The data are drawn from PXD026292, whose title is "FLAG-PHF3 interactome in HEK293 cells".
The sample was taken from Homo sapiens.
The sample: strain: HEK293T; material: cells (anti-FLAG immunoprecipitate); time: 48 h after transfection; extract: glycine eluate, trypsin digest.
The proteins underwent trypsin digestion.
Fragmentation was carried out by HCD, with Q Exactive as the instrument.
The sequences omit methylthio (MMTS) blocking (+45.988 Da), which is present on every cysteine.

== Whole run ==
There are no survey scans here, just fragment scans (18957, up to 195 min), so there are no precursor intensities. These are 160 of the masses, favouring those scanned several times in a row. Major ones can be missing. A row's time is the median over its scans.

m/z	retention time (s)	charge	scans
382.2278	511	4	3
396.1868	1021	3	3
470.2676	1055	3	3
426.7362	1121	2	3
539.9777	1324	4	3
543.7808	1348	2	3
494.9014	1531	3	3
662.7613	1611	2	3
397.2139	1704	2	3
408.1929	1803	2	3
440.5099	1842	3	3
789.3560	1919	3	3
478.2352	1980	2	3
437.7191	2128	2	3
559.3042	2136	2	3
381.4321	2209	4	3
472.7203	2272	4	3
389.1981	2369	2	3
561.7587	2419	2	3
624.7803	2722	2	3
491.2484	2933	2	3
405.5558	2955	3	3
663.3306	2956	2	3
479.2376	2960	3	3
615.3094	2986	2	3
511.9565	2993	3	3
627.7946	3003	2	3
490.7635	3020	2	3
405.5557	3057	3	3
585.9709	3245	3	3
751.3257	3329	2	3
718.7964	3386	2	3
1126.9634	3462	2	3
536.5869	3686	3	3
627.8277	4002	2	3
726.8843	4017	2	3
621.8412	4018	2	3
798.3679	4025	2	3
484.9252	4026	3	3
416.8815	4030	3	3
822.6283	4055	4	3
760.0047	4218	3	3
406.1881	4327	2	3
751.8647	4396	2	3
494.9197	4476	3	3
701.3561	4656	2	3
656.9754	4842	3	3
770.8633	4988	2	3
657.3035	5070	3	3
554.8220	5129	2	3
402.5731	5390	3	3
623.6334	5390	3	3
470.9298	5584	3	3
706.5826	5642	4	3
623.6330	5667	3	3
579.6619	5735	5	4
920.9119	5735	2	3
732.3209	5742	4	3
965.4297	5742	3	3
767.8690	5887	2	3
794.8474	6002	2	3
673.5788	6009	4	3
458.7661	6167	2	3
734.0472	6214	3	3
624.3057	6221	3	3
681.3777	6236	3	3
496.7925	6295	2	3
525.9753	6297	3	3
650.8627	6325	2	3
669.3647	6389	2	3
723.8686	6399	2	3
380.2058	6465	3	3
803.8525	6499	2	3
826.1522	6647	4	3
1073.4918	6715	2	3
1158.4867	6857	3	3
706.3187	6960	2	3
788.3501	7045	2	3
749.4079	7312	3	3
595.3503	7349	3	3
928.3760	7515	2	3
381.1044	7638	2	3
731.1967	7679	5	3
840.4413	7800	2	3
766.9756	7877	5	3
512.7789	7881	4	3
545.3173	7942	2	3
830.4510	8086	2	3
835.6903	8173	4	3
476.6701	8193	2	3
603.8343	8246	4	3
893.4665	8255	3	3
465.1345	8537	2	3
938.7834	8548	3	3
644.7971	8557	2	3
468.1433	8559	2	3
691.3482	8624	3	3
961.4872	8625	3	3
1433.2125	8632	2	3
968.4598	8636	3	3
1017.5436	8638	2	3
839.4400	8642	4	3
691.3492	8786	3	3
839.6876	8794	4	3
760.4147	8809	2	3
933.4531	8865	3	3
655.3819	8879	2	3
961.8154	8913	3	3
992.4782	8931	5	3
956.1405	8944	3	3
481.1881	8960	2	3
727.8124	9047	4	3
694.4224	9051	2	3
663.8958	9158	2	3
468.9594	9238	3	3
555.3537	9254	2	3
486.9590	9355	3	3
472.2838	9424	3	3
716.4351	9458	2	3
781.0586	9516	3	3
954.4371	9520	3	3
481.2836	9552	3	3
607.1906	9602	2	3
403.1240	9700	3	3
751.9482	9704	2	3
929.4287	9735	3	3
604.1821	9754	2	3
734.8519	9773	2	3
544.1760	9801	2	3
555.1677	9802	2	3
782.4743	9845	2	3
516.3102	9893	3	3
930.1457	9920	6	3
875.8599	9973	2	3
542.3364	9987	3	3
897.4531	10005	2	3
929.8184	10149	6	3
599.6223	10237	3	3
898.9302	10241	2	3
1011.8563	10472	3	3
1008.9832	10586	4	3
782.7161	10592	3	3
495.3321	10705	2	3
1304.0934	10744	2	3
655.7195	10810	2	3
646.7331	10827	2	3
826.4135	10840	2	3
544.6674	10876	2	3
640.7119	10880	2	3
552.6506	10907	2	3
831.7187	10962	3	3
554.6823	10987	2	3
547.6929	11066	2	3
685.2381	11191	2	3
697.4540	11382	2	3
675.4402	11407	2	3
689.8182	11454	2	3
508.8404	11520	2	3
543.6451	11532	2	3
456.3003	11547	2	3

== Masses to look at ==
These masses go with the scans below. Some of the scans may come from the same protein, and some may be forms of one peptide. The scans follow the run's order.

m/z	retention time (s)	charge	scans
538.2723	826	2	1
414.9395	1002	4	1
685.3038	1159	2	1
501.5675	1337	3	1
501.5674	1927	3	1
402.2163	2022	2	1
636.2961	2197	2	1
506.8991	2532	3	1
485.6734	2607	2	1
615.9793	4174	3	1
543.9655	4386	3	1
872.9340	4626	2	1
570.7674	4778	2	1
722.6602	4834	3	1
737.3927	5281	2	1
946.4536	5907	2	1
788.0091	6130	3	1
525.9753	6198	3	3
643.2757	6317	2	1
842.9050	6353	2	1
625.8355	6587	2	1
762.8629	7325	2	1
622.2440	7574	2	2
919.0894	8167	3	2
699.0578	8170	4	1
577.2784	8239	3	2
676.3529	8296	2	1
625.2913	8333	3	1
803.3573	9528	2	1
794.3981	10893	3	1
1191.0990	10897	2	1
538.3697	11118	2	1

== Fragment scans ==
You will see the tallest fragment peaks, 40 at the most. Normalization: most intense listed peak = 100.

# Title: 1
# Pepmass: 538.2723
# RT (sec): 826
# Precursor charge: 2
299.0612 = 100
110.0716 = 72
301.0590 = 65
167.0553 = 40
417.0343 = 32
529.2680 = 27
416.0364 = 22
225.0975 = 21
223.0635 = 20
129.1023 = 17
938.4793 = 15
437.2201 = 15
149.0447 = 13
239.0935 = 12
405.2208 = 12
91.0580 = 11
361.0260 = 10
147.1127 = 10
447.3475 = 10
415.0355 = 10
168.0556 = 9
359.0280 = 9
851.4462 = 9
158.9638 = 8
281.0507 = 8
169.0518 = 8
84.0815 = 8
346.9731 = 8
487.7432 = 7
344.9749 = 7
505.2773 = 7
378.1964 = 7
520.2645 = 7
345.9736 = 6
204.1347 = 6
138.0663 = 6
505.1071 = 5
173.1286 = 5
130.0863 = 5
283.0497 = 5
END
Identified fragments:
y1 +K: 147.1127
y2 +G: 204.1347
y4 +SS: 378.1964
y9: 851.4462
y10 +S: 938.4793
b2 +HS: 225.0975
y1-18: 129.1023
y1-17: 130.0863
prec-18^2: 529.2680
imm K-17: 84.0815
imm H: 110.0716
ID: HSSSVSLSSGK (prob. 99%)

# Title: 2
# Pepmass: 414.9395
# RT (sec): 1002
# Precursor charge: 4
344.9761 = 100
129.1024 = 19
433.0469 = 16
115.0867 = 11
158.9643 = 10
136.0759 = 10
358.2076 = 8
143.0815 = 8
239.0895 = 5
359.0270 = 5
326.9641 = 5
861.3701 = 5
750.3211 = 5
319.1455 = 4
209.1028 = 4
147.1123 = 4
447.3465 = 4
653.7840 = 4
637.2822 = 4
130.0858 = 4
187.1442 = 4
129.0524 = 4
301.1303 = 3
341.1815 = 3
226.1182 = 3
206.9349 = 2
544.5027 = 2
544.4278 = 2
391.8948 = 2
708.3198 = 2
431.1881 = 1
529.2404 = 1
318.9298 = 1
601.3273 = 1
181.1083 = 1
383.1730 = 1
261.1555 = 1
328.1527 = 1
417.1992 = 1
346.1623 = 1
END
Identified fragments:
y1 +K: 147.1123
y2 +N: 261.1555
y3 +P: 358.2076
y5 +DK: 601.3273
y6 +C: 750.3211
y11^2: 653.7840
y14^3 +AAH: 529.2404
b2 +AA: 143.0815
b7: 708.3198
y1-18: 129.1024
y1-17: 130.0858
y3-17: 341.1815
y7-17^2: 431.1881
a2: 115.0867
int AHH: 346.1623
int AAHH: 417.1992
imm Y: 136.0759
ID: AAAHHYGAQCDKPNK (prob. 99%)

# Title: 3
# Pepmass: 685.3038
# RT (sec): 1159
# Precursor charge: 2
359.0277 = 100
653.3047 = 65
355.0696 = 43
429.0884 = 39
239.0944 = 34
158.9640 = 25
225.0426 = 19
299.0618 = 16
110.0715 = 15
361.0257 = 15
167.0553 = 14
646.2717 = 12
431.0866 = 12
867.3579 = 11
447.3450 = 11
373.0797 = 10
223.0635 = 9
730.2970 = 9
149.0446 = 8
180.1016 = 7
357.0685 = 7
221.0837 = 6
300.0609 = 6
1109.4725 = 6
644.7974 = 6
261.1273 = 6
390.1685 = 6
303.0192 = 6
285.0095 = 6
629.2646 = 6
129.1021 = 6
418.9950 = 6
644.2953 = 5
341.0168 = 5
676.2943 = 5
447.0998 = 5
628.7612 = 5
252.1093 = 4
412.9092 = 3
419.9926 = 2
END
Identified fragments:
y8: 730.2970
y9 +H: 867.3579
y11 +EL: 1109.4725
y12^2 +M[Oxidation]: 628.7612
b2 +LM[Oxidation]: 261.1273
b3 +E: 390.1685
y1-18: 129.1021
prec-64^2: 653.3047
prec-18^2: 676.2943
imm H: 110.0715
y12^2 iso1: 629.2646
ID: LM[Oxidation]ELHGEGSSSGK with a sodium ion in place of a proton (+21.982 Da); the site is not settled (prob. 40%)

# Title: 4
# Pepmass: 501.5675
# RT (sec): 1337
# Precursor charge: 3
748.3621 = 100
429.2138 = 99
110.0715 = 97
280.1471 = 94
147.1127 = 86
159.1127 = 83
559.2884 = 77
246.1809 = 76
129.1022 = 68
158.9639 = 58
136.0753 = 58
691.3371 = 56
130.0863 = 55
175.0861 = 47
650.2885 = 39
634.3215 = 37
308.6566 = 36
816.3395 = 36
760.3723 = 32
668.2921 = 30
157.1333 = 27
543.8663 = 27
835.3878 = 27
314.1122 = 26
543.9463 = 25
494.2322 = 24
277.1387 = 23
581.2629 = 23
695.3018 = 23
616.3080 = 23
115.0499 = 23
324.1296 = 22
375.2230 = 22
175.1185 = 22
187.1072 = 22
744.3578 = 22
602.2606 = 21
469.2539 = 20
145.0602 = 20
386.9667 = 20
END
Identified fragments:
y1 +K: 147.1127
y2 +V: 246.1809
y3 +E: 375.2230
y5 +GW[Oxidation]: 634.3215
y6 +G: 691.3371
y7 +G: 748.3621
y8 +S: 835.3878
y14^2: 695.3018
b5: 494.2322
b6 +S: 581.2629
b7 +S: 668.2921
y1-18: 129.1022
y1-17: 130.0863
y4-18: 559.2884
y4-18^2: 280.1471
y5-18: 616.3080
y5-18^2: 308.6566
b7-18: 650.2885
a2: 157.1333
int GG: 115.0499
int GS: 145.0602
int ADH: 324.1296
imm H: 110.0715
ID: LADHGSSSGGGW[Oxidation]EVK (prob. 75%)

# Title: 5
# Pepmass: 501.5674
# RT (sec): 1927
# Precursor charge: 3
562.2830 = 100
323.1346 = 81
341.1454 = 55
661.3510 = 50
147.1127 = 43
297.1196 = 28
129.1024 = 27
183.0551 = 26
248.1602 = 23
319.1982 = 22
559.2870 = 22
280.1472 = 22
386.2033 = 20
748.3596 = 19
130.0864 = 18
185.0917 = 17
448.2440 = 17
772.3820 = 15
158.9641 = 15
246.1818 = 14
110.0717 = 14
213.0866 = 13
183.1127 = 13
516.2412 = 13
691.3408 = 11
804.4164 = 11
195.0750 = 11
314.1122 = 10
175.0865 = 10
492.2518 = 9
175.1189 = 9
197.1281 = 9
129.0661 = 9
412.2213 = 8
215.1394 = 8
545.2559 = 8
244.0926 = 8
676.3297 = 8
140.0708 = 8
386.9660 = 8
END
Identified fragments:
y1 +K: 147.1127
y2 +V: 246.1818
y6: 691.3408
y7 +G: 748.3596
y1-18: 129.1024
y1-17: 130.0864
y4-18: 559.2870
y4-18^2: 280.1472
imm H: 110.0717
ID: LADHGSSSGGGW[Oxidation]EVK (prob. 35%)

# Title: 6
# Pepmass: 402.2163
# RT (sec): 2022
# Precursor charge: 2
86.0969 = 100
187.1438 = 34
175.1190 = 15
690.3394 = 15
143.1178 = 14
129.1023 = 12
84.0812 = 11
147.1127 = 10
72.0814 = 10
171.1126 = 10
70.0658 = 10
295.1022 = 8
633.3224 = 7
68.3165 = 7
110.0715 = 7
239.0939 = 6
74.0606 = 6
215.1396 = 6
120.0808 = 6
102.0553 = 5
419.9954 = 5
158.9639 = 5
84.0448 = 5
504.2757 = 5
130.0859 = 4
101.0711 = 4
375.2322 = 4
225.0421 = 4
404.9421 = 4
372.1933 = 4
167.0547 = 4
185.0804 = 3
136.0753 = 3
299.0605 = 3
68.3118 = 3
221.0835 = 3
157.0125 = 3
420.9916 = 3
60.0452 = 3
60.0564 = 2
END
Identified fragments:
y1 +R: 175.1190
y3 +SI: 375.2322
y4 +E: 504.2757
y5 +E: 633.3224
y6 +G: 690.3394
b2 +LG: 171.1126
a2: 143.1178
imm S: 60.0452
imm E-18: 84.0448
imm L/I: 86.0969
imm E: 102.0553
ID: LGEESIR (prob. 99%)

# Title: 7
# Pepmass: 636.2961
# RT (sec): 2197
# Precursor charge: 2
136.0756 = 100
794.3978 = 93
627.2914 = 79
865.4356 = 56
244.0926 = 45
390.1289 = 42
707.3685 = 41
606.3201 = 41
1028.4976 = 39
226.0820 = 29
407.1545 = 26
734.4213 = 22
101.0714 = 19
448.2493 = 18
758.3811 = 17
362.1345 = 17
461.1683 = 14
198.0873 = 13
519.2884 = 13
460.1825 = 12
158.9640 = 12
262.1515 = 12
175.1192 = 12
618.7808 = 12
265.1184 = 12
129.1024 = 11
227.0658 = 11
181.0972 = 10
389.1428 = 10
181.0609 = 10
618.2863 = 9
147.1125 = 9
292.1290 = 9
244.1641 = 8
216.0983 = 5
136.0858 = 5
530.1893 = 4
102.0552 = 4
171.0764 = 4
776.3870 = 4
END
Identified fragments:
y1 +R: 175.1192
y2 +S: 262.1515
y4 +SV: 448.2493
y5 +A: 519.2884
y6 +S: 606.3201
y7 +T: 707.3685
y8 +S: 794.3978
y9 +A: 865.4356
y10 +Y: 1028.4976
b2 +QD: 244.0926
b3 +Y: 407.1545
y8-18: 776.3870
b2-18: 226.0820
b2-17: 227.0658
b3-18: 389.1428
b3-17: 390.1289
b4-18: 460.1825
b4-17: 461.1683
a1: 101.0714
a2: 216.0983
prec-18^2: 627.2914
imm Y: 136.0756
ID: QDYASTSASVSR (prob. 99%)

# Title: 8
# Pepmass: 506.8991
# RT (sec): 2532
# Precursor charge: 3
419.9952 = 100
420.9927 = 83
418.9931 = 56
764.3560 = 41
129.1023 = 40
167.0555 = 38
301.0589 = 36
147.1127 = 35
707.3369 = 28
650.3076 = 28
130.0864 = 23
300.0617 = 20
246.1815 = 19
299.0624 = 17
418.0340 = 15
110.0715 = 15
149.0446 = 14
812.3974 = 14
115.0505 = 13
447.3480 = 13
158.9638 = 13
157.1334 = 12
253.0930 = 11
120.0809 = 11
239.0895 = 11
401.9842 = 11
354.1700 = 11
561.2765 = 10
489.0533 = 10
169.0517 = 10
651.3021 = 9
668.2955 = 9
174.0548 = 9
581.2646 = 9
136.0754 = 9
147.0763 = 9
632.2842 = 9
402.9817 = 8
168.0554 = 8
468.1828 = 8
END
Identified fragments:
y1 +K: 147.1127
y2 +V: 246.1815
y5 +GW[Dioxidation]E: 650.3076
y6 +G: 707.3369
y6^2: 354.1700
y7 +G: 764.3560
b6: 581.2646
b7 +S: 668.2955
y1-18: 129.1023
y1-17: 130.0864
a2: 157.1334
imm H: 110.0715
ID: LADHGSSSGGGW[Dioxidation]EVK (prob. 85%)

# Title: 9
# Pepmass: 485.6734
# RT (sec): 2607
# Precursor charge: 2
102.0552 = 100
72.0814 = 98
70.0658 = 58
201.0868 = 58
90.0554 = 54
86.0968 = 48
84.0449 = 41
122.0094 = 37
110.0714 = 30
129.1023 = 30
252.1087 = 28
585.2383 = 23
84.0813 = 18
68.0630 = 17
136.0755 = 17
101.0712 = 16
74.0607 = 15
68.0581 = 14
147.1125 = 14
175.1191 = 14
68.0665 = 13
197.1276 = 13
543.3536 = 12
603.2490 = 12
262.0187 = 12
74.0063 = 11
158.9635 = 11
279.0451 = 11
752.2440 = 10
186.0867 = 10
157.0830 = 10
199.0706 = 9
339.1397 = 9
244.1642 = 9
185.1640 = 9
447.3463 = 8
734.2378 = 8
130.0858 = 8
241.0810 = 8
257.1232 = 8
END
Identified fragments:
y1 +A: 90.0554
b2 +HN: 252.1087
b3 +S: 339.1397
b5 +YT: 603.2490
b6 +C: 752.2440
y2-18: 201.0868
b5-18: 585.2383
b6-18: 734.2378
imm T: 74.0607
imm E-18: 84.0449
imm E: 102.0552
imm H: 110.0714
imm Y: 136.0755
ID: HNSYTCEA (prob. 98%)

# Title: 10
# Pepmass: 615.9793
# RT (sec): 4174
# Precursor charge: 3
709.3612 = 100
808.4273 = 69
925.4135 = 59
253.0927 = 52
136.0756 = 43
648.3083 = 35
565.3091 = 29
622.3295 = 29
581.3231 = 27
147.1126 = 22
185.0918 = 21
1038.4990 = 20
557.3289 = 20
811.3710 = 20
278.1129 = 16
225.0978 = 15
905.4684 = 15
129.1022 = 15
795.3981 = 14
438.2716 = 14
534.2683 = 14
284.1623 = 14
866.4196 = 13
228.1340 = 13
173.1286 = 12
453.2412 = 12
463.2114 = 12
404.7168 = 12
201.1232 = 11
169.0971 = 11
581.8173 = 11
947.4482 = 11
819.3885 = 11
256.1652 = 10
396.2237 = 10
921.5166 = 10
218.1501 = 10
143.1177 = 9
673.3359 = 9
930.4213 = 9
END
Identified fragments:
y1 +K: 147.1126
y5: 565.3091
y6 +G: 622.3295
y7 +S: 709.3612
y8 +V: 808.4273
y8^2: 404.7168
y9 +I: 921.5166
b2 +DH: 253.0927
b5 +PAL: 534.2683
b6 +N: 648.3083
b7 +Y: 811.3710
b8 +N: 925.4135
b8^2: 463.2114
b9 +I: 1038.4990
y1-18: 129.1022
a2: 225.0978
int PA: 169.0971
int PS: 185.0918
int LN: 228.1340
int NY: 278.1129
int PALN: 396.2237
imm Y: 136.0756
ID: DHPALNYNIVSGPPSHK (prob. 99%)

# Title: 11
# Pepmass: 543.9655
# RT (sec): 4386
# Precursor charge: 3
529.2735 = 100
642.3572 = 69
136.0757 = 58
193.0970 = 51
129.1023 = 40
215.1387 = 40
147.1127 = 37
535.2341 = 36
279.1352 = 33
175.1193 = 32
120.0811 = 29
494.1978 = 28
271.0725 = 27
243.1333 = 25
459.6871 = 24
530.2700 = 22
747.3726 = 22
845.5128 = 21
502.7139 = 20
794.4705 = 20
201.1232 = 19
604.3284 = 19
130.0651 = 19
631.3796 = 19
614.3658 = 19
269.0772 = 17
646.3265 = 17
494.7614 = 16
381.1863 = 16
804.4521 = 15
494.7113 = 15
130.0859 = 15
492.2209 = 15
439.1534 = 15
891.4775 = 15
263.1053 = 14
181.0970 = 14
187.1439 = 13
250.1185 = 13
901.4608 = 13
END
Identified fragments:
y1 +K: 147.1127
y5: 604.3284
y7 +TV: 804.4521
y8 +S: 891.4775
b5: 529.2735
b6 +L: 642.3572
y1-18: 129.1023
y1-17: 130.0859
a6: 614.3658
ID: RSVGELPSTVESLQK (prob. 90%)

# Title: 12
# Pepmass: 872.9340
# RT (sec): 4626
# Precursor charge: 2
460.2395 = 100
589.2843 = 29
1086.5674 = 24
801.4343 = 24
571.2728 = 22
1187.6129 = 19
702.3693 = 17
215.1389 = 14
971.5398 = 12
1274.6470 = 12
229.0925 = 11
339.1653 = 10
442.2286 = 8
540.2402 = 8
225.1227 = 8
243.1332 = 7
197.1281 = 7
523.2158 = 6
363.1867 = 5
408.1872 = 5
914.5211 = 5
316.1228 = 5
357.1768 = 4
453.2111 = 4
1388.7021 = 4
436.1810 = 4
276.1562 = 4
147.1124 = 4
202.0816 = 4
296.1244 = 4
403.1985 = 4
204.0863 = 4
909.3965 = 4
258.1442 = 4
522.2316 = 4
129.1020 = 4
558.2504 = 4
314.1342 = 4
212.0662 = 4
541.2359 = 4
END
Identified fragments:
y1 +K: 147.1124
y2 +E: 276.1562
y3 +S: 363.1867
y4 +P: 460.2395
y5 +E: 589.2843
y6 +I: 702.3693
y7 +V: 801.4343
y8 +I: 914.5211
y9 +G: 971.5398
y10 +N[Deamidated]: 1086.5674
y11 +T: 1187.6129
y12 +S: 1274.6470
y13 +N: 1388.7021
b2 +EL: 243.1332
b3 +N: 357.1768
b5 +NS: 558.2504
y1-18: 129.1020
y2-18: 258.1442
y4-18: 442.2286
y5-18: 571.2728
b2-18: 225.1227
b3-18: 339.1653
b4-18: 453.2111
b5-18: 540.2402
a2: 215.1389
int NS: 202.0816
int NN: 229.0925
int EPS-18: 296.1244
int EPS: 314.1342
int NNS: 316.1228
ID: ELNNSTN[Deamidated]GIVIEPSEK (prob. 99%)

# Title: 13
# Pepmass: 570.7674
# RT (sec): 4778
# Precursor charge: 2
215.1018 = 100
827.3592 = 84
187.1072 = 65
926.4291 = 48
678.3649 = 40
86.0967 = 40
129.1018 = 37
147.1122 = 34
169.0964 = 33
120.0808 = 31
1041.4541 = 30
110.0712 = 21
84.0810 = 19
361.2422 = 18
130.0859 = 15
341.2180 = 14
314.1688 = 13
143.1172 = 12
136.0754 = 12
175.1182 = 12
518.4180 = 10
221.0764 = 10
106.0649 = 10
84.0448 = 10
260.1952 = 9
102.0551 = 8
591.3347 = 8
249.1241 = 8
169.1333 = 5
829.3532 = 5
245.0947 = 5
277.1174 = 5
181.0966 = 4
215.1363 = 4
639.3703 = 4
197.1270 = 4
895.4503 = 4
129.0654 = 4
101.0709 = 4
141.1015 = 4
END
Identified fragments:
y1 +K: 147.1122
y2 +L: 260.1952
y3 +T: 361.2422
y5 +TE: 591.3347
y6 +S: 678.3649
y7 +C: 827.3592
y8 +V: 926.4291
y9 +D: 1041.4541
b2 +VD: 215.1018
b3 +V: 314.1688
y1-18: 129.1018
y1-17: 130.0859
a2: 187.1072
int TL-18: 197.1270
int TL: 215.1363
imm E-18: 84.0448
imm K-17: 84.0810
imm L/I: 86.0967
imm E: 102.0551
ID: VDVCSTETLK (prob. 99%)

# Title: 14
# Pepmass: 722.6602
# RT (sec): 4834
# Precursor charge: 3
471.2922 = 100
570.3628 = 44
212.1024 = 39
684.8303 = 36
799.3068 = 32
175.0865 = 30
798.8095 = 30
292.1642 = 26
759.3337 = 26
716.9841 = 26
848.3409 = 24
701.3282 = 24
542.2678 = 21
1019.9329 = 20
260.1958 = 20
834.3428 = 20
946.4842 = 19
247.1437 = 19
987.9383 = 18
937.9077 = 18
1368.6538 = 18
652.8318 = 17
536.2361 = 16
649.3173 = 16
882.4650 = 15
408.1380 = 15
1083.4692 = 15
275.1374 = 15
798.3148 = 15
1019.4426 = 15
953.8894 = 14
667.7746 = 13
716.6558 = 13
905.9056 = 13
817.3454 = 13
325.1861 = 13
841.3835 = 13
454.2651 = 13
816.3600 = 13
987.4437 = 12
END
Identified fragments:
y2 +IK: 260.1958
y4 +PN: 471.2922
y5 +V: 570.3628
y8 +NM[Oxidation]D: 946.4842
y9^2 +H: 542.2678
y12 +PST: 1368.6538
y12^2: 684.8303
y13^2 +C: 759.3337
y16^2 +EDI: 937.9077
y17^2 +Y: 1019.4426
b2 +KY: 292.1642
b4 +ED: 536.2361
b5 +I: 649.3173
b6 +C: 798.3148
b9 +PST: 1083.4692
b11^2 +HN: 667.7746
b13^2 +M[Oxidation]D: 798.8095
b14^2 +V: 848.3409
b16^2 +PN: 953.8894
y4-17: 454.2651
y8-64: 882.4650
y12-64^2: 652.8318
y16-64^2: 905.9056
y17-64^2: 987.4437
b2-17: 275.1374
prec-64^3: 701.3282
prec-18^3: 716.6558
prec-17^3: 716.9841
int PN: 212.1024
int PNI: 325.1861
int YED: 408.1380
b13^2 iso1: 799.3068
y17-64^2 iso1: 987.9383
ID: KYEDICPSTHNM[Oxidation]DVPNIK (prob. 99%)

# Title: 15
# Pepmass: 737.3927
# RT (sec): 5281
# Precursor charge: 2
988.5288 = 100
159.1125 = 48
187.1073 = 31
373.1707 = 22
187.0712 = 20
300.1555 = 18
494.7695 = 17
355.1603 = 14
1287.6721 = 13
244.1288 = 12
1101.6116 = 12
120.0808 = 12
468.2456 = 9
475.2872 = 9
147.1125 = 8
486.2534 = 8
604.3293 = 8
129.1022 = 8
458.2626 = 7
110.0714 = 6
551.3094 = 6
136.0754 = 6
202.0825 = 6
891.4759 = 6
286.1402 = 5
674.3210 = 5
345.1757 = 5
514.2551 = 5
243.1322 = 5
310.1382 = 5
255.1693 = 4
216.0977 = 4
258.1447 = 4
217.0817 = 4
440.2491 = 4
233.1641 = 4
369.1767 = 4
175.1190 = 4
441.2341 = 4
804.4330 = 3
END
Compared with scan 11, this peptide measures about 156.10 Da lighter. Recurring here: scan 11's y1, y5 and y8. Moved by the same mass: scan 11's b5 to 373.1707 (b4 here), b6 to 486.2534 (b5 here).
Identified fragments:
y1 +K: 147.1125
y4 +SLQ: 475.2872
y5 +E: 604.3293
y8 +STV: 891.4759
y9 +P: 988.5288
y9^2: 494.7695
y10 +L: 1101.6116
y10^2: 551.3094
y12 +GE: 1287.6721
b2 +SV: 187.1073
b3 +G: 244.1288
b4 +E: 373.1707
b5 +L: 486.2534
y1-18: 129.1022
y2-17: 258.1447
y4-17: 458.2626
b4-18: 355.1603
b5-18: 468.2456
a2: 159.1125
a4: 345.1757
int GE: 187.0712
int ES: 217.0817
int EL: 243.1322
int VGE: 286.1402
int GEL: 300.1555
ID: SVGELPSTVESLQK (prob. 99%)

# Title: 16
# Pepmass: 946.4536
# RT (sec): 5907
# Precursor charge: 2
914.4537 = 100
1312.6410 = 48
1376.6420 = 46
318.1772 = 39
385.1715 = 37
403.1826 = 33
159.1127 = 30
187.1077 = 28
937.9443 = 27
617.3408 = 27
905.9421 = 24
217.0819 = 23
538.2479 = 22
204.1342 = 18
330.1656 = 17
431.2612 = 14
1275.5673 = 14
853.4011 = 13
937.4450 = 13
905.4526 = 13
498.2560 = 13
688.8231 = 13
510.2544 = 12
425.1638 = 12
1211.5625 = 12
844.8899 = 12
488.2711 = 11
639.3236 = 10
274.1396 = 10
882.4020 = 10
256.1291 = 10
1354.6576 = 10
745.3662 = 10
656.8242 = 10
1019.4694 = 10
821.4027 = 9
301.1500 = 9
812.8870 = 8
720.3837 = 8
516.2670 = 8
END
Identified fragments: none made
ID: unidentified

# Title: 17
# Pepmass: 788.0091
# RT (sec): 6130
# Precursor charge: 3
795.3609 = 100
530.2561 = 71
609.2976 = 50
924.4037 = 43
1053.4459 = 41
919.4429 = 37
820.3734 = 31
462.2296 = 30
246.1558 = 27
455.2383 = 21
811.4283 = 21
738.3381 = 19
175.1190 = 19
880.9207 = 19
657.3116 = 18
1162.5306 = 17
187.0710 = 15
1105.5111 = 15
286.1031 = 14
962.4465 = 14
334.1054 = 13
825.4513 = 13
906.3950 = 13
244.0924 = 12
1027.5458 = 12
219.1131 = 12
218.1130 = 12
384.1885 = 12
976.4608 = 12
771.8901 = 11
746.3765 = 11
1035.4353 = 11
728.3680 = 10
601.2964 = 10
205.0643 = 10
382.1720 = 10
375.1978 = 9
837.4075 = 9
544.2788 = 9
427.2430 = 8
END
Identified fragments:
y1 +R: 175.1190
y2 +A: 246.1558
y3 +E: 375.1978
y4 +S: 462.2296
y5 +F: 609.2976
y6 +E: 738.3381
y7 +G: 795.3609
y8 +E: 924.4037
y9 +E: 1053.4459
b2 +AF: 219.1131
b4 +VH: 455.2383
b5 +W[Oxidation]: 657.3116
b6 +Y: 820.3734
b7 +V: 919.4429
b8 +G: 976.4608
b9 +E: 1105.5111
b10 +G: 1162.5306
y8-18: 906.3950
y9-18: 1035.4353
a4: 427.2430
int GE: 187.0710
int GM[Oxidation]: 205.0643
int GEG: 244.0924
int EGM[Oxidation]: 334.1054
ID: AFVHW[Oxidation]YVGEGM[Oxidation]EEGEFSEAR (prob. 90%)

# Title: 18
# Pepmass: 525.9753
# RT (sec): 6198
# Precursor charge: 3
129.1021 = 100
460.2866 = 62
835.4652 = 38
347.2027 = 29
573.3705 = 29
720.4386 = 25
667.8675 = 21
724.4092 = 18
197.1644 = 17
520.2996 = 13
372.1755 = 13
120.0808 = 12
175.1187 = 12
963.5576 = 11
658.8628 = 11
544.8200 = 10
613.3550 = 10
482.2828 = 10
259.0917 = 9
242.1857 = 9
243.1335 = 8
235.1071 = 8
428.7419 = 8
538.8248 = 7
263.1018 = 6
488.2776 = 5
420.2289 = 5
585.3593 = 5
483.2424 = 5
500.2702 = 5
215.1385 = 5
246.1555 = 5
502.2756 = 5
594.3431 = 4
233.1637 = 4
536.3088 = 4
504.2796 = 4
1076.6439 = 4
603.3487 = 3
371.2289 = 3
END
Identified fragments:
y1 +R: 175.1187
y2 +A: 246.1555
y3 +T: 347.2027
y4 +L: 460.2866
y5 +L: 573.3705
y6 +F: 720.4386
y7 +D: 835.4652
y8 +K: 963.5576
y8^2: 482.2828
y9 +I: 1076.6439
y9^2: 538.8248
y10^2 +E: 603.3487
y11^2 +E: 667.8675
y12^2 +I: 724.4092
b2 +KI: 242.1857
b3 +E: 371.2289
b4 +E: 500.2702
b5 +I: 613.3550
b7^2 +KD: 428.7419
b8^2 +F: 502.2756
y10-18^2: 594.3431
y11-18^2: 658.8628
b4-17: 483.2424
b7-17^2: 420.2289
a5: 585.3593
prec-17^3: 520.2996
int LT: 215.1385
int DF-28: 235.1071
int IE: 243.1335
int EE: 259.0917
int DF: 263.1018
int IEE: 372.1755
int IKDF: 504.2796
imm F: 120.0808
ID: KIEEIKDFLLTAR (prob. 99%)

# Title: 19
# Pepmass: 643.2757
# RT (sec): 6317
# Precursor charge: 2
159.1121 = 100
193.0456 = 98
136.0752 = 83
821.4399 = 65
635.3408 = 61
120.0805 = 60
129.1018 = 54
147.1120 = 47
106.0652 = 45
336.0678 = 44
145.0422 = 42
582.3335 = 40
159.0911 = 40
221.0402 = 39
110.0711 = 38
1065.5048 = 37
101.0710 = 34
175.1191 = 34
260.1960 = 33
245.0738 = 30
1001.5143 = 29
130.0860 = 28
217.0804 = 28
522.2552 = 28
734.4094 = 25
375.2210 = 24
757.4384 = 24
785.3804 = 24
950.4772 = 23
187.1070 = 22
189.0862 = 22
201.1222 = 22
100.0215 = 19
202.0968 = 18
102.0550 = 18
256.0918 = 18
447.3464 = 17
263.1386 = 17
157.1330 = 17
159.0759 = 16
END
Identified fragments:
y1 +K: 147.1120
y2 +L: 260.1960
y3 +D: 375.2210
y4 +M[Oxidation]: 522.2552
y5 +L: 635.3408
y6 +V: 734.4094
y7 +S: 821.4399
y8 +E: 950.4772
y9 +D: 1065.5048
b2 +AC: 221.0402
b3 +D: 336.0678
y1-18: 129.1018
y1-17: 130.0860
y7-64: 757.4384
y9-64: 1001.5143
a2: 193.0456
imm E: 102.0550
ID: ACDESVLM[Oxidation]DLK (prob. 99%)

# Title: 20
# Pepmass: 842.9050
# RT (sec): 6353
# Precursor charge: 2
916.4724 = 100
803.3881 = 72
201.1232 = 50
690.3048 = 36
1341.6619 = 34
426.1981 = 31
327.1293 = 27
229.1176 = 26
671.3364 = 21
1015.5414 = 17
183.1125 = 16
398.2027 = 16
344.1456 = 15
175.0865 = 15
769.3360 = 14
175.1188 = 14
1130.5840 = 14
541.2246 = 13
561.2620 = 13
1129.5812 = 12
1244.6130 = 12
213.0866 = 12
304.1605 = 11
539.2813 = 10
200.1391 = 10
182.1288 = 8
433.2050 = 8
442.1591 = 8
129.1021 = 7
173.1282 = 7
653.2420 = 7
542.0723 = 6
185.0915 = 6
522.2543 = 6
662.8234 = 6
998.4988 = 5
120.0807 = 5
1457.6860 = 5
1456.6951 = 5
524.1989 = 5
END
Identified fragments:
y1 +R: 175.1188
y2 +E: 304.1605
y3 +E: 433.2050
y4 +Q: 561.2620
y5 +E: 690.3048
y6 +I: 803.3881
y7 +I: 916.4724
y8 +V: 1015.5414
y9 +N: 1129.5812
y10 +N[Deamidated]: 1244.6130
y11 +P: 1341.6619
y11^2: 671.3364
y12 +D: 1456.6951
b2 +DL: 229.1176
b3 +D: 344.1456
b7: 769.3360
y11-17^2: 662.8234
b6-17: 653.2420
a2: 201.1232
int DP-28: 185.0915
int DP: 213.0866
int PN[Deamidated]N: 327.1293
int PN[Deamidated]NV: 426.1981
int DPN[Deamidated]N: 442.1591
int PN[Deamidated]NVI: 539.2813
y9 iso1: 1130.5840
y12 iso1: 1457.6860
ID: DLDPN[Deamidated]NVIIEQEER (prob. 85%) or DLDPNN[Deamidated]VIIEQEER (prob. 15%)

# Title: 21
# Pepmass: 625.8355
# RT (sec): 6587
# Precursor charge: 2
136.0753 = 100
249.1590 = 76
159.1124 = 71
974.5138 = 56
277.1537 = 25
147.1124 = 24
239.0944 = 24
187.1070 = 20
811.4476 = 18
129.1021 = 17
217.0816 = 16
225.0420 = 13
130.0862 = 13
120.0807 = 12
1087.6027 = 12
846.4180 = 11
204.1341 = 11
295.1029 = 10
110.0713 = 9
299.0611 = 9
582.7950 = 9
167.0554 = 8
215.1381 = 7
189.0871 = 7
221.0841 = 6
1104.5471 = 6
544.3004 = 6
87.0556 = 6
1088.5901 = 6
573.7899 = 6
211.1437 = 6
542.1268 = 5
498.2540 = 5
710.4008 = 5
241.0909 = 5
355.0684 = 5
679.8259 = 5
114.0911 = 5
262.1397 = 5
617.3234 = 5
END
Identified fragments:
y1 +K: 147.1124
y4 +ITD[Cation:Na]: 498.2540
y6 +LV: 710.4008
y7 +T: 811.4476
y8 +Y: 974.5138
y9 +L: 1087.6027
y9^2: 544.3004
b2 +YL: 277.1537
b9: 1104.5471
y1-18: 129.1021
y1-17: 130.0862
a2: 249.1590
prec-17^2: 617.3234
int TL: 215.1381
imm Y: 136.0753
ID: YLYTLVITDK with a sodium ion in place of a proton (+21.982 Da); the site is not settled (prob. 90%)

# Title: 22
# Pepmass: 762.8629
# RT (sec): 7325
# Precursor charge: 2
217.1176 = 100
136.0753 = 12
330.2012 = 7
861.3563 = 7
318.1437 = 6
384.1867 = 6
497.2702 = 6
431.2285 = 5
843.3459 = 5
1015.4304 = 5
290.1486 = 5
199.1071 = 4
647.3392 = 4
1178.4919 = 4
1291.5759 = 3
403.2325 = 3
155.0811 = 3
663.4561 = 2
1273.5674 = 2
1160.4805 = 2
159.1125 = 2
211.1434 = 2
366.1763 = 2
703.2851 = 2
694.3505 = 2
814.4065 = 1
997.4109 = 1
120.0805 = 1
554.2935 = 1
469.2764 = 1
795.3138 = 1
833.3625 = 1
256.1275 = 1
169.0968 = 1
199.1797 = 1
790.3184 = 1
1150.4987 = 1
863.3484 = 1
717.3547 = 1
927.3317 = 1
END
Identified fragments:
y7: 927.3317
y7-64: 863.3484
a2: 199.1797
ID: LLQEIVDQCM[Oxidation]NR via the M+1 peak (prob. 30%)

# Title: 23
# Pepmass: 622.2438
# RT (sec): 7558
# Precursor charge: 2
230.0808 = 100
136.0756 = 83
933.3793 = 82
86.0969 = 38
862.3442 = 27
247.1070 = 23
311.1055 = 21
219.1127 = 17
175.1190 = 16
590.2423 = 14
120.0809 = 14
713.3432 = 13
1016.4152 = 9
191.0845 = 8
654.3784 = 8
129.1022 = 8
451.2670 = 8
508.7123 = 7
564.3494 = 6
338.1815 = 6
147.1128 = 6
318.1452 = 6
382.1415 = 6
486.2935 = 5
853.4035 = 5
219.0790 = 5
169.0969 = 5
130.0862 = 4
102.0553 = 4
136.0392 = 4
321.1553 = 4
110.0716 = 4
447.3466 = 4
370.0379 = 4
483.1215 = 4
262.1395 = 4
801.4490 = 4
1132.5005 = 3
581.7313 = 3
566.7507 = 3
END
Identified fragments:
y1 +R: 175.1190
y2 +Y: 338.1815
y3 +L: 451.2670
y4 +L: 564.3494
y5 +C: 713.3432
y6 +C: 862.3442
y7 +A: 933.3793
b2 +YM[Oxidation]: 311.1055
b3 +A: 382.1415
y2-17: 321.1553
y8-64: 1016.4152
b2-64: 247.1070
b3-64: 318.1452
prec-64^2: 590.2423
int M[Oxidation]A-28: 191.0845
int M[Oxidation]A: 219.0790
int ACC: 370.0379
int ACCL: 483.1215
imm L/I: 86.0969
imm Y: 136.0756
ID: YM[Oxidation]ACCLLYR (prob. 99%)

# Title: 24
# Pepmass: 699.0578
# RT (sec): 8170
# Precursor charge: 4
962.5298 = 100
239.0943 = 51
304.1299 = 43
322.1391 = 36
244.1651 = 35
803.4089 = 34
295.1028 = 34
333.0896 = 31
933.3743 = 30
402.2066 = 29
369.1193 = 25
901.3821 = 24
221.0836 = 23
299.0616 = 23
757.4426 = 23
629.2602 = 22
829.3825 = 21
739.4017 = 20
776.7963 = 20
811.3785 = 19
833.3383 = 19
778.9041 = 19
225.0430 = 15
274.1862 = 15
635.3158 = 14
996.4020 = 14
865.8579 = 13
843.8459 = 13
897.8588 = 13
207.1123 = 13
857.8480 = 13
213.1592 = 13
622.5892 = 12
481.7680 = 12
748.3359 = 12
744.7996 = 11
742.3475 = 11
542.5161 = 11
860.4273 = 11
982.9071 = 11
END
Identified fragments: none made
ID: none found

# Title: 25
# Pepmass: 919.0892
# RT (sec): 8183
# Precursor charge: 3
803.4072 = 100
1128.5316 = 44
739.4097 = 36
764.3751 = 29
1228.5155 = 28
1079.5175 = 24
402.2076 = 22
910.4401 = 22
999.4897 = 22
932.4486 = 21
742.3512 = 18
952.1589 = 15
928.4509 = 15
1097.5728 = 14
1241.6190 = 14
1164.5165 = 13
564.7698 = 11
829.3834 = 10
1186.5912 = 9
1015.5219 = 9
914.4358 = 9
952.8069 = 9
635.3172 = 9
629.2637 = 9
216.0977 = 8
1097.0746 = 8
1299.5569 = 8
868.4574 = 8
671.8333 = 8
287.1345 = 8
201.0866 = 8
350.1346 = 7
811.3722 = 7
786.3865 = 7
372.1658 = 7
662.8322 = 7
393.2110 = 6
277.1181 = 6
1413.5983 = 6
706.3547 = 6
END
Identified fragments:
y5: 635.3172
y6 +A: 706.3547
y7 +P: 803.4072
y7^2: 402.2076
y8 +E: 932.4486
y9 +F: 1079.5175
y10 +C: 1228.5155
y11 +A: 1299.5569
y12 +N: 1413.5983
b3 +AYH: 372.1658
b5 +EQ: 629.2637
b6 +L: 742.3512
b7 +S: 829.3834
b8 +V: 928.4509
b9 +A: 999.4897
b10 +E: 1128.5316
b10^2: 564.7698
b11 +I: 1241.6190
b12^2 +T: 671.8333
b14^2 +NA: 764.3751
y7-64: 739.4097
y7-17: 786.3865
y8-64: 868.4574
y8-18: 914.4358
y9-64: 1015.5219
y10-64: 1164.5165
b7-18: 811.3722
b8-18: 910.4401
b12-18^2: 662.8322
int AE: 201.0866
int TN: 216.0977
int FE: 277.1181
int TNA: 287.1345
ID: AYHEQLSVAEITNACFEPANQM[Oxidation]VK (prob. 99%)

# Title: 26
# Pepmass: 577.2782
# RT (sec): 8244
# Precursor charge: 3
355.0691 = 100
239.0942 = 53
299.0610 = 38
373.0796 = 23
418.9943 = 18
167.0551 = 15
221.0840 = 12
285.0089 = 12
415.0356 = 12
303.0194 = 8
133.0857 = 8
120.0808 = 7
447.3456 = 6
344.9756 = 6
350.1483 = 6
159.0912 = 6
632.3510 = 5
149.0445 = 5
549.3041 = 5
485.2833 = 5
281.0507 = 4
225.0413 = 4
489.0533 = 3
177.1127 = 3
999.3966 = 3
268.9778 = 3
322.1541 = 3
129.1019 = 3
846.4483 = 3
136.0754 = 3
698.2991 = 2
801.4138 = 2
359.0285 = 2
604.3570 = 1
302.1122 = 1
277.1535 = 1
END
Identified fragments:
y5: 549.3041
y6 +C: 698.2991
y8 +DW: 999.3966
b4: 485.2833
b5 +F: 632.3510
b7 +VD: 846.4483
y1-18: 129.1019
y2-17: 277.1535
a5: 604.3570
imm F: 120.0808
imm W: 159.0912
ID: RSIQFVDWCPTGFK (prob. 90%)

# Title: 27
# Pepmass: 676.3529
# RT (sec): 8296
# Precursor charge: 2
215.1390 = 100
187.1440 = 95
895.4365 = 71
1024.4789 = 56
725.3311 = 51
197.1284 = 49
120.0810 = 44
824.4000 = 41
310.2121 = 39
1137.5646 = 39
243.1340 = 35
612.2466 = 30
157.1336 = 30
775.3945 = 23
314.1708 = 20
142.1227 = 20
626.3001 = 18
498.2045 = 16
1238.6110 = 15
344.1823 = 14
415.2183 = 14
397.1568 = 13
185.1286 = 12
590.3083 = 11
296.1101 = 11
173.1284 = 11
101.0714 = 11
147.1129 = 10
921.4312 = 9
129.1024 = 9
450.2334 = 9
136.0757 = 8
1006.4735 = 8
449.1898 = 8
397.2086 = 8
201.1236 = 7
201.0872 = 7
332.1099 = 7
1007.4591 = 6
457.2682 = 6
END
Identified fragments:
y1 +K: 147.1129
y2 +C: 296.1101
y3 +T: 397.1568
y4 +T: 498.2045
y5 +N: 612.2466
y6 +L: 725.3311
y7 +V: 824.4000
y8 +A: 895.4365
y9 +E: 1024.4789
y10 +L: 1137.5646
y11 +T: 1238.6110
b2 +IT: 215.1390
b4 +LE: 457.2682
y1-18: 129.1024
y9-18: 1006.4735
y9-17: 1007.4591
b2-18: 197.1284
b3-18: 310.2121
a2: 187.1440
int EA: 201.0872
int LE: 243.1340
int LEA: 314.1708
int TLE: 344.1823
int TLEA: 415.2183
ID: ITLEAVLNTTCK (prob. 99%)

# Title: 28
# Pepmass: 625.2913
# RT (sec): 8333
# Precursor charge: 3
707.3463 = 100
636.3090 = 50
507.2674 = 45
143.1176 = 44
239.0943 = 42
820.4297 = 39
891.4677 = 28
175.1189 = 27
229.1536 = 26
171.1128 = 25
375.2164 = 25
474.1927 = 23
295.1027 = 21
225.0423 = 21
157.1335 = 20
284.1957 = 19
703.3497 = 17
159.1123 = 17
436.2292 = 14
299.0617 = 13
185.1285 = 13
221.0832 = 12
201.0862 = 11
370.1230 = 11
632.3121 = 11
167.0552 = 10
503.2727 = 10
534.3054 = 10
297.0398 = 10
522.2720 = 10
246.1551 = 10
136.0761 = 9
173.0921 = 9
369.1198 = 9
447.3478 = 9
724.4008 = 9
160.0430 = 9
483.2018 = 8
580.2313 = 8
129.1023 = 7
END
Identified fragments:
y1 +R: 175.1189
y2 +A: 246.1551
y3 +W[Trp->Kynurenin]: 436.2292
y4 +A: 507.2674
y5 +E: 636.3090
y6 +A: 707.3463
y7 +I: 820.4297
y8 +A: 891.4677
b2 +AV: 171.1128
b5 +CM[Oxidation]L: 580.2313
a2: 143.1176
int AI-28: 157.1335
int TA: 173.0921
int AI: 185.1285
int AE: 201.0862
int CM[Oxidation]: 297.0398
ID: AVCM[Oxidation]LSNTTAIAEAW[Trp->Kynurenin]AR (prob. 90%)

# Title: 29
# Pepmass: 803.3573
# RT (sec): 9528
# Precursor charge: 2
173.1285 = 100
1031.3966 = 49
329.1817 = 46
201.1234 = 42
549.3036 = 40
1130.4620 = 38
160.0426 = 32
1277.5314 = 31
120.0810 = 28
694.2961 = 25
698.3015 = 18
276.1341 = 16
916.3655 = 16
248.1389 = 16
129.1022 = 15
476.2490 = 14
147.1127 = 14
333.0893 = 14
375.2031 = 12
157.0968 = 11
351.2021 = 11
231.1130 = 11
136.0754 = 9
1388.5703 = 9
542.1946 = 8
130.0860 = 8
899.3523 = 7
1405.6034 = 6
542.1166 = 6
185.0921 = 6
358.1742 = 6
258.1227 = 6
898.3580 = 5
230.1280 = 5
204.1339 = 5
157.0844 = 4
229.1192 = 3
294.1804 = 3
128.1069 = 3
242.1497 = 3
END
Identified fragments:
y1 +K: 147.1127
y2 +F: 294.1804
y3 +G: 351.2021
y5 +PT: 549.3036
y6 +C: 698.3015
y7 +W[Dioxidation]: 916.3655
y8 +D: 1031.3966
y9 +V: 1130.4620
y10 +F: 1277.5314
y11 +Q: 1405.6034
b2 +SI: 201.1234
b3 +Q: 329.1817
b4 +F: 476.2490
y1-18: 129.1022
y1-17: 130.0860
y7-18: 898.3580
y11-17: 1388.5703
y11-18^2: 694.2961
a2: 173.1285
int IQ: 242.1497
int QF-28: 248.1389
int QF: 276.1341
int QFV: 375.2031
imm F: 120.0810
ID: SIQFVDW[Dioxidation]CPTGFK (prob. 90%)

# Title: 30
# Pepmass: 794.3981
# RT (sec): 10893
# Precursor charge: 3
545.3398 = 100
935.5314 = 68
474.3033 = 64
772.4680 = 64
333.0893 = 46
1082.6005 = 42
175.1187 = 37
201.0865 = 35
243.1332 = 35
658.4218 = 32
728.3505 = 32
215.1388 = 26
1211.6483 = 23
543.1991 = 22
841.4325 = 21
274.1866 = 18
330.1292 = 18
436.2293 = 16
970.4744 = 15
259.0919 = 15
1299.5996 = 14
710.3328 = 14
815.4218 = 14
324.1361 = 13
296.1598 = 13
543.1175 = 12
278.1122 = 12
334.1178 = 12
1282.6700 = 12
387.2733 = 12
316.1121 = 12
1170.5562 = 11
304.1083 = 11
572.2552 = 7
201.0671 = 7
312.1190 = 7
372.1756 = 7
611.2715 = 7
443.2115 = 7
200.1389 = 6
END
Identified fragments:
y1 +R: 175.1187
y2 +V: 274.1866
y3 +L: 387.2733
y4 +S: 474.3033
y5 +A: 545.3398
y6 +I: 658.4218
y7 +N: 772.4680
y8 +Y: 935.5314
y9 +F: 1082.6005
y10 +E: 1211.6483
y11 +A: 1282.6700
b2 +EL: 243.1332
b4 +AE: 443.2115
b5 +E: 572.2552
b7 +GV: 728.3505
b8 +L: 841.4325
b9 +E: 970.4744
b11 +EA: 1170.5562
b12 +E: 1299.5996
b3-18: 296.1598
b6-18: 611.2715
b7-18: 710.3328
a2: 215.1388
int AE: 201.0865
int EE: 259.0919
int YN: 278.1122
int AEE-18: 312.1190
int EEG: 316.1121
int AEE: 330.1292
int LEE: 372.1756
ID: ELAEEGVLEEAEFYNIASLVR (prob. 99%)

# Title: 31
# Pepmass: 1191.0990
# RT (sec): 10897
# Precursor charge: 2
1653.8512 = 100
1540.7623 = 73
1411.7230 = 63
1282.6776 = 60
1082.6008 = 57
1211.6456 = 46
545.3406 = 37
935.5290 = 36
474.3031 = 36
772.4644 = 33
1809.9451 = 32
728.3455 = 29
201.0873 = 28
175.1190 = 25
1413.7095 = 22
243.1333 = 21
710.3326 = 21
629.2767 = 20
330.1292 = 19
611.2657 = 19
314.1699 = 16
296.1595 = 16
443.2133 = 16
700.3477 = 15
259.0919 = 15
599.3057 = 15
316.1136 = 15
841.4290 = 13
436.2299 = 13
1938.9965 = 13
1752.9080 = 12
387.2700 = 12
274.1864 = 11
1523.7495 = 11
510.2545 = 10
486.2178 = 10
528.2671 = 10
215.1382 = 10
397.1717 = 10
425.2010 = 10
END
Same neutral mass as scan 30, at another charge and at about the same time. Shared peaks include that scan's y3, y4, y5, y7, y8, y9, y10 and y11.
Identified fragments:
y1 +R: 175.1190
y2 +V: 274.1864
y3 +L: 387.2700
y4 +S: 474.3031
y5 +A: 545.3406
y7 +NI: 772.4644
y8 +Y: 935.5290
y9 +F: 1082.6008
y10 +E: 1211.6456
y11 +A: 1282.6776
y12 +E: 1411.7230
y13 +E: 1540.7623
y14 +L: 1653.8512
y15 +V: 1752.9080
y16 +G: 1809.9451
y17 +E: 1938.9965
b2 +EL: 243.1333
b3 +A: 314.1699
b4 +E: 443.2133
b6 +EG: 629.2767
b7 +V: 728.3455
b8 +L: 841.4290
y13-17: 1523.7495
b3-18: 296.1595
b4-18: 425.2010
b6-18: 611.2657
b7-18: 710.3326
a2: 215.1382
a7: 700.3477
int AE: 201.0873
int EE: 259.0919
int EEG: 316.1136
int AEE: 330.1292
ID: ELAEEGVLEEAEFYNIASLVR (prob. 99%)

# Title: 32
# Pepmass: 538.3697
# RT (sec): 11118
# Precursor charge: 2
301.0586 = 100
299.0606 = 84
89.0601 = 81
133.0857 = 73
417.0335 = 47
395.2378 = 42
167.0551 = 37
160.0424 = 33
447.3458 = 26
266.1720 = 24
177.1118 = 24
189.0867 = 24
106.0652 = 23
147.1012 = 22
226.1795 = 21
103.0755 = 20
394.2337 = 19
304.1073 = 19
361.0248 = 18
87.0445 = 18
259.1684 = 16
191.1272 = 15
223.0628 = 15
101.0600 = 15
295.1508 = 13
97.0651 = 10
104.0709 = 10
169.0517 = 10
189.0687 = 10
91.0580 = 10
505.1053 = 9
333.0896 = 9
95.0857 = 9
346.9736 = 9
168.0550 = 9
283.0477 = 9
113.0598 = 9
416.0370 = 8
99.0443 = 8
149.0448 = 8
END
Identified fragments: none made
ID: unidentified

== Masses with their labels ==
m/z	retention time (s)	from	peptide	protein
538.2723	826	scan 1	HSSSVSLSSGK	SLAIN1
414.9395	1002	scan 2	AAAHHYGAQCDKPNK	NDUFA8
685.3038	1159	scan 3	LM[Oxidation]ELHGEGSSSGK + a sodium ion in place of a proton (+21.982 Da) (site open) (only a guess)	RPS3A, if the peptide is right
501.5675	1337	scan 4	LADHGSSSGGGW[Oxidation]EVK (uncertain)	RBM10, if the peptide is right
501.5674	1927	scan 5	LADHGSSSGGGW[Oxidation]EVK (only a guess)	RBM10, if the peptide is right
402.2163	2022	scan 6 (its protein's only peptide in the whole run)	LGEESIR	DSC1, a contaminant (rests on one peptide)
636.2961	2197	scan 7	QDYASTSASVSR	SLAIN1
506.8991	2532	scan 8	LADHGSSSGGGW[Dioxidation]EVK	RBM10
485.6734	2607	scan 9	HNSYTCEA	-
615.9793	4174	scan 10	DHPALNYNIVSGPPSHK	SPTLC1
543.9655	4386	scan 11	RSVGELPSTVESLQK	CKAP4
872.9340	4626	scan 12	ELNNSTN[Deamidated]GIVIEPSEK	KCTD2
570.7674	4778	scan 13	VDVCSTETLK	RPRD2
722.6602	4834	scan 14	KYEDICPSTHNM[Oxidation]DVPNIK	EIF5A (or a close relative)
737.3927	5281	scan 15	SVGELPSTVESLQK	CKAP4
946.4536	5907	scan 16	unknown	-
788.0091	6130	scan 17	AFVHW[Oxidation]YVGEGM[Oxidation]EEGEFSEAR	TUBA1B (or a close relative)
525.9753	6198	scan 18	KIEEIKDFLLTAR	RPL38
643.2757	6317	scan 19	ACDESVLM[Oxidation]DLK	DDX41
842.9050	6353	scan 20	DLDPN[Deamidated]NVIIEQEER (site uncertain)	ZCCHC17
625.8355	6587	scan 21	YLYTLVITDK with a sodium ion in place of a proton (+21.982 Da); the site is not settled	RPL38
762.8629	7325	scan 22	LLQEIVDQCM[Oxidation]NR via the M+1 peak (only a guess)	SPTLC1, if the peptide is right
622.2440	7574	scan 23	YM[Oxidation]ACCLLYR	TUBA1B (or a close relative)
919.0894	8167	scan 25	AYHEQLSVAEITNACFEPANQM[Oxidation]VK	TUBA1B (or a close relative)
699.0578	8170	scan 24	unknown	-
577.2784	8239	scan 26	RSIQFVDWCPTGFK	TUBA1B (or a close relative)
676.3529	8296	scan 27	ITLEAVLNTTCK	ZCCHC17
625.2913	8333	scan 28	AVCM[Oxidation]LSNTTAIAEAW[Trp->Kynurenin]AR	TUBA1B (or a close relative)
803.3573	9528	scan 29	SIQFVDW[Dioxidation]CPTGFK	TUBA1B (or a close relative)
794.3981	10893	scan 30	ELAEEGVLEEAEFYNIASLVR	KCTD2
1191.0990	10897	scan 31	ELAEEGVLEEAEFYNIASLVR	KCTD2
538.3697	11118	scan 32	unknown	-

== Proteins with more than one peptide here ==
- Scans 1 and 7: 2 peptides of SLAIN motif-containing protein 1 (SLAIN1, Q8ND83). These scans cover residues 287-309 of its 568 residues.
- Scans 11 and 15: 2 peptides of Cytoskeleton-associated protein 4 (CKAP4, Q07065). These scans cover residues 491-505 of its 602 residues.
- Scans 12, 30 and 31: 2 peptides of BTB/POZ domain-containing protein KCTD2 (KCTD2, Q14681). These scans cover residues 145-165 and 237-252 of its 263 residues.
- Scans 17, 23, 25, 26, 28 and 29: 6 peptides of Tubulin alpha-1B chain (TUBA1B, P68363). These scans cover residues 281-304, 312-320, 339-352, 374-390 and 403-422 of its 451 residues. Each could also come from a close relative.
- Scans 18 and 21: 2 peptides of Large ribosomal subunit protein eL38 (RPL38, P63173). These scans cover residues 4-16 and 41-50 of its 70 residues.
- Scans 20 and 27: 2 peptides of Zinc finger CCHC domain-containing protein 17 (ZCCHC17, Q9NP64). These scans cover residues 97-110 and 123-134 of its 241 residues.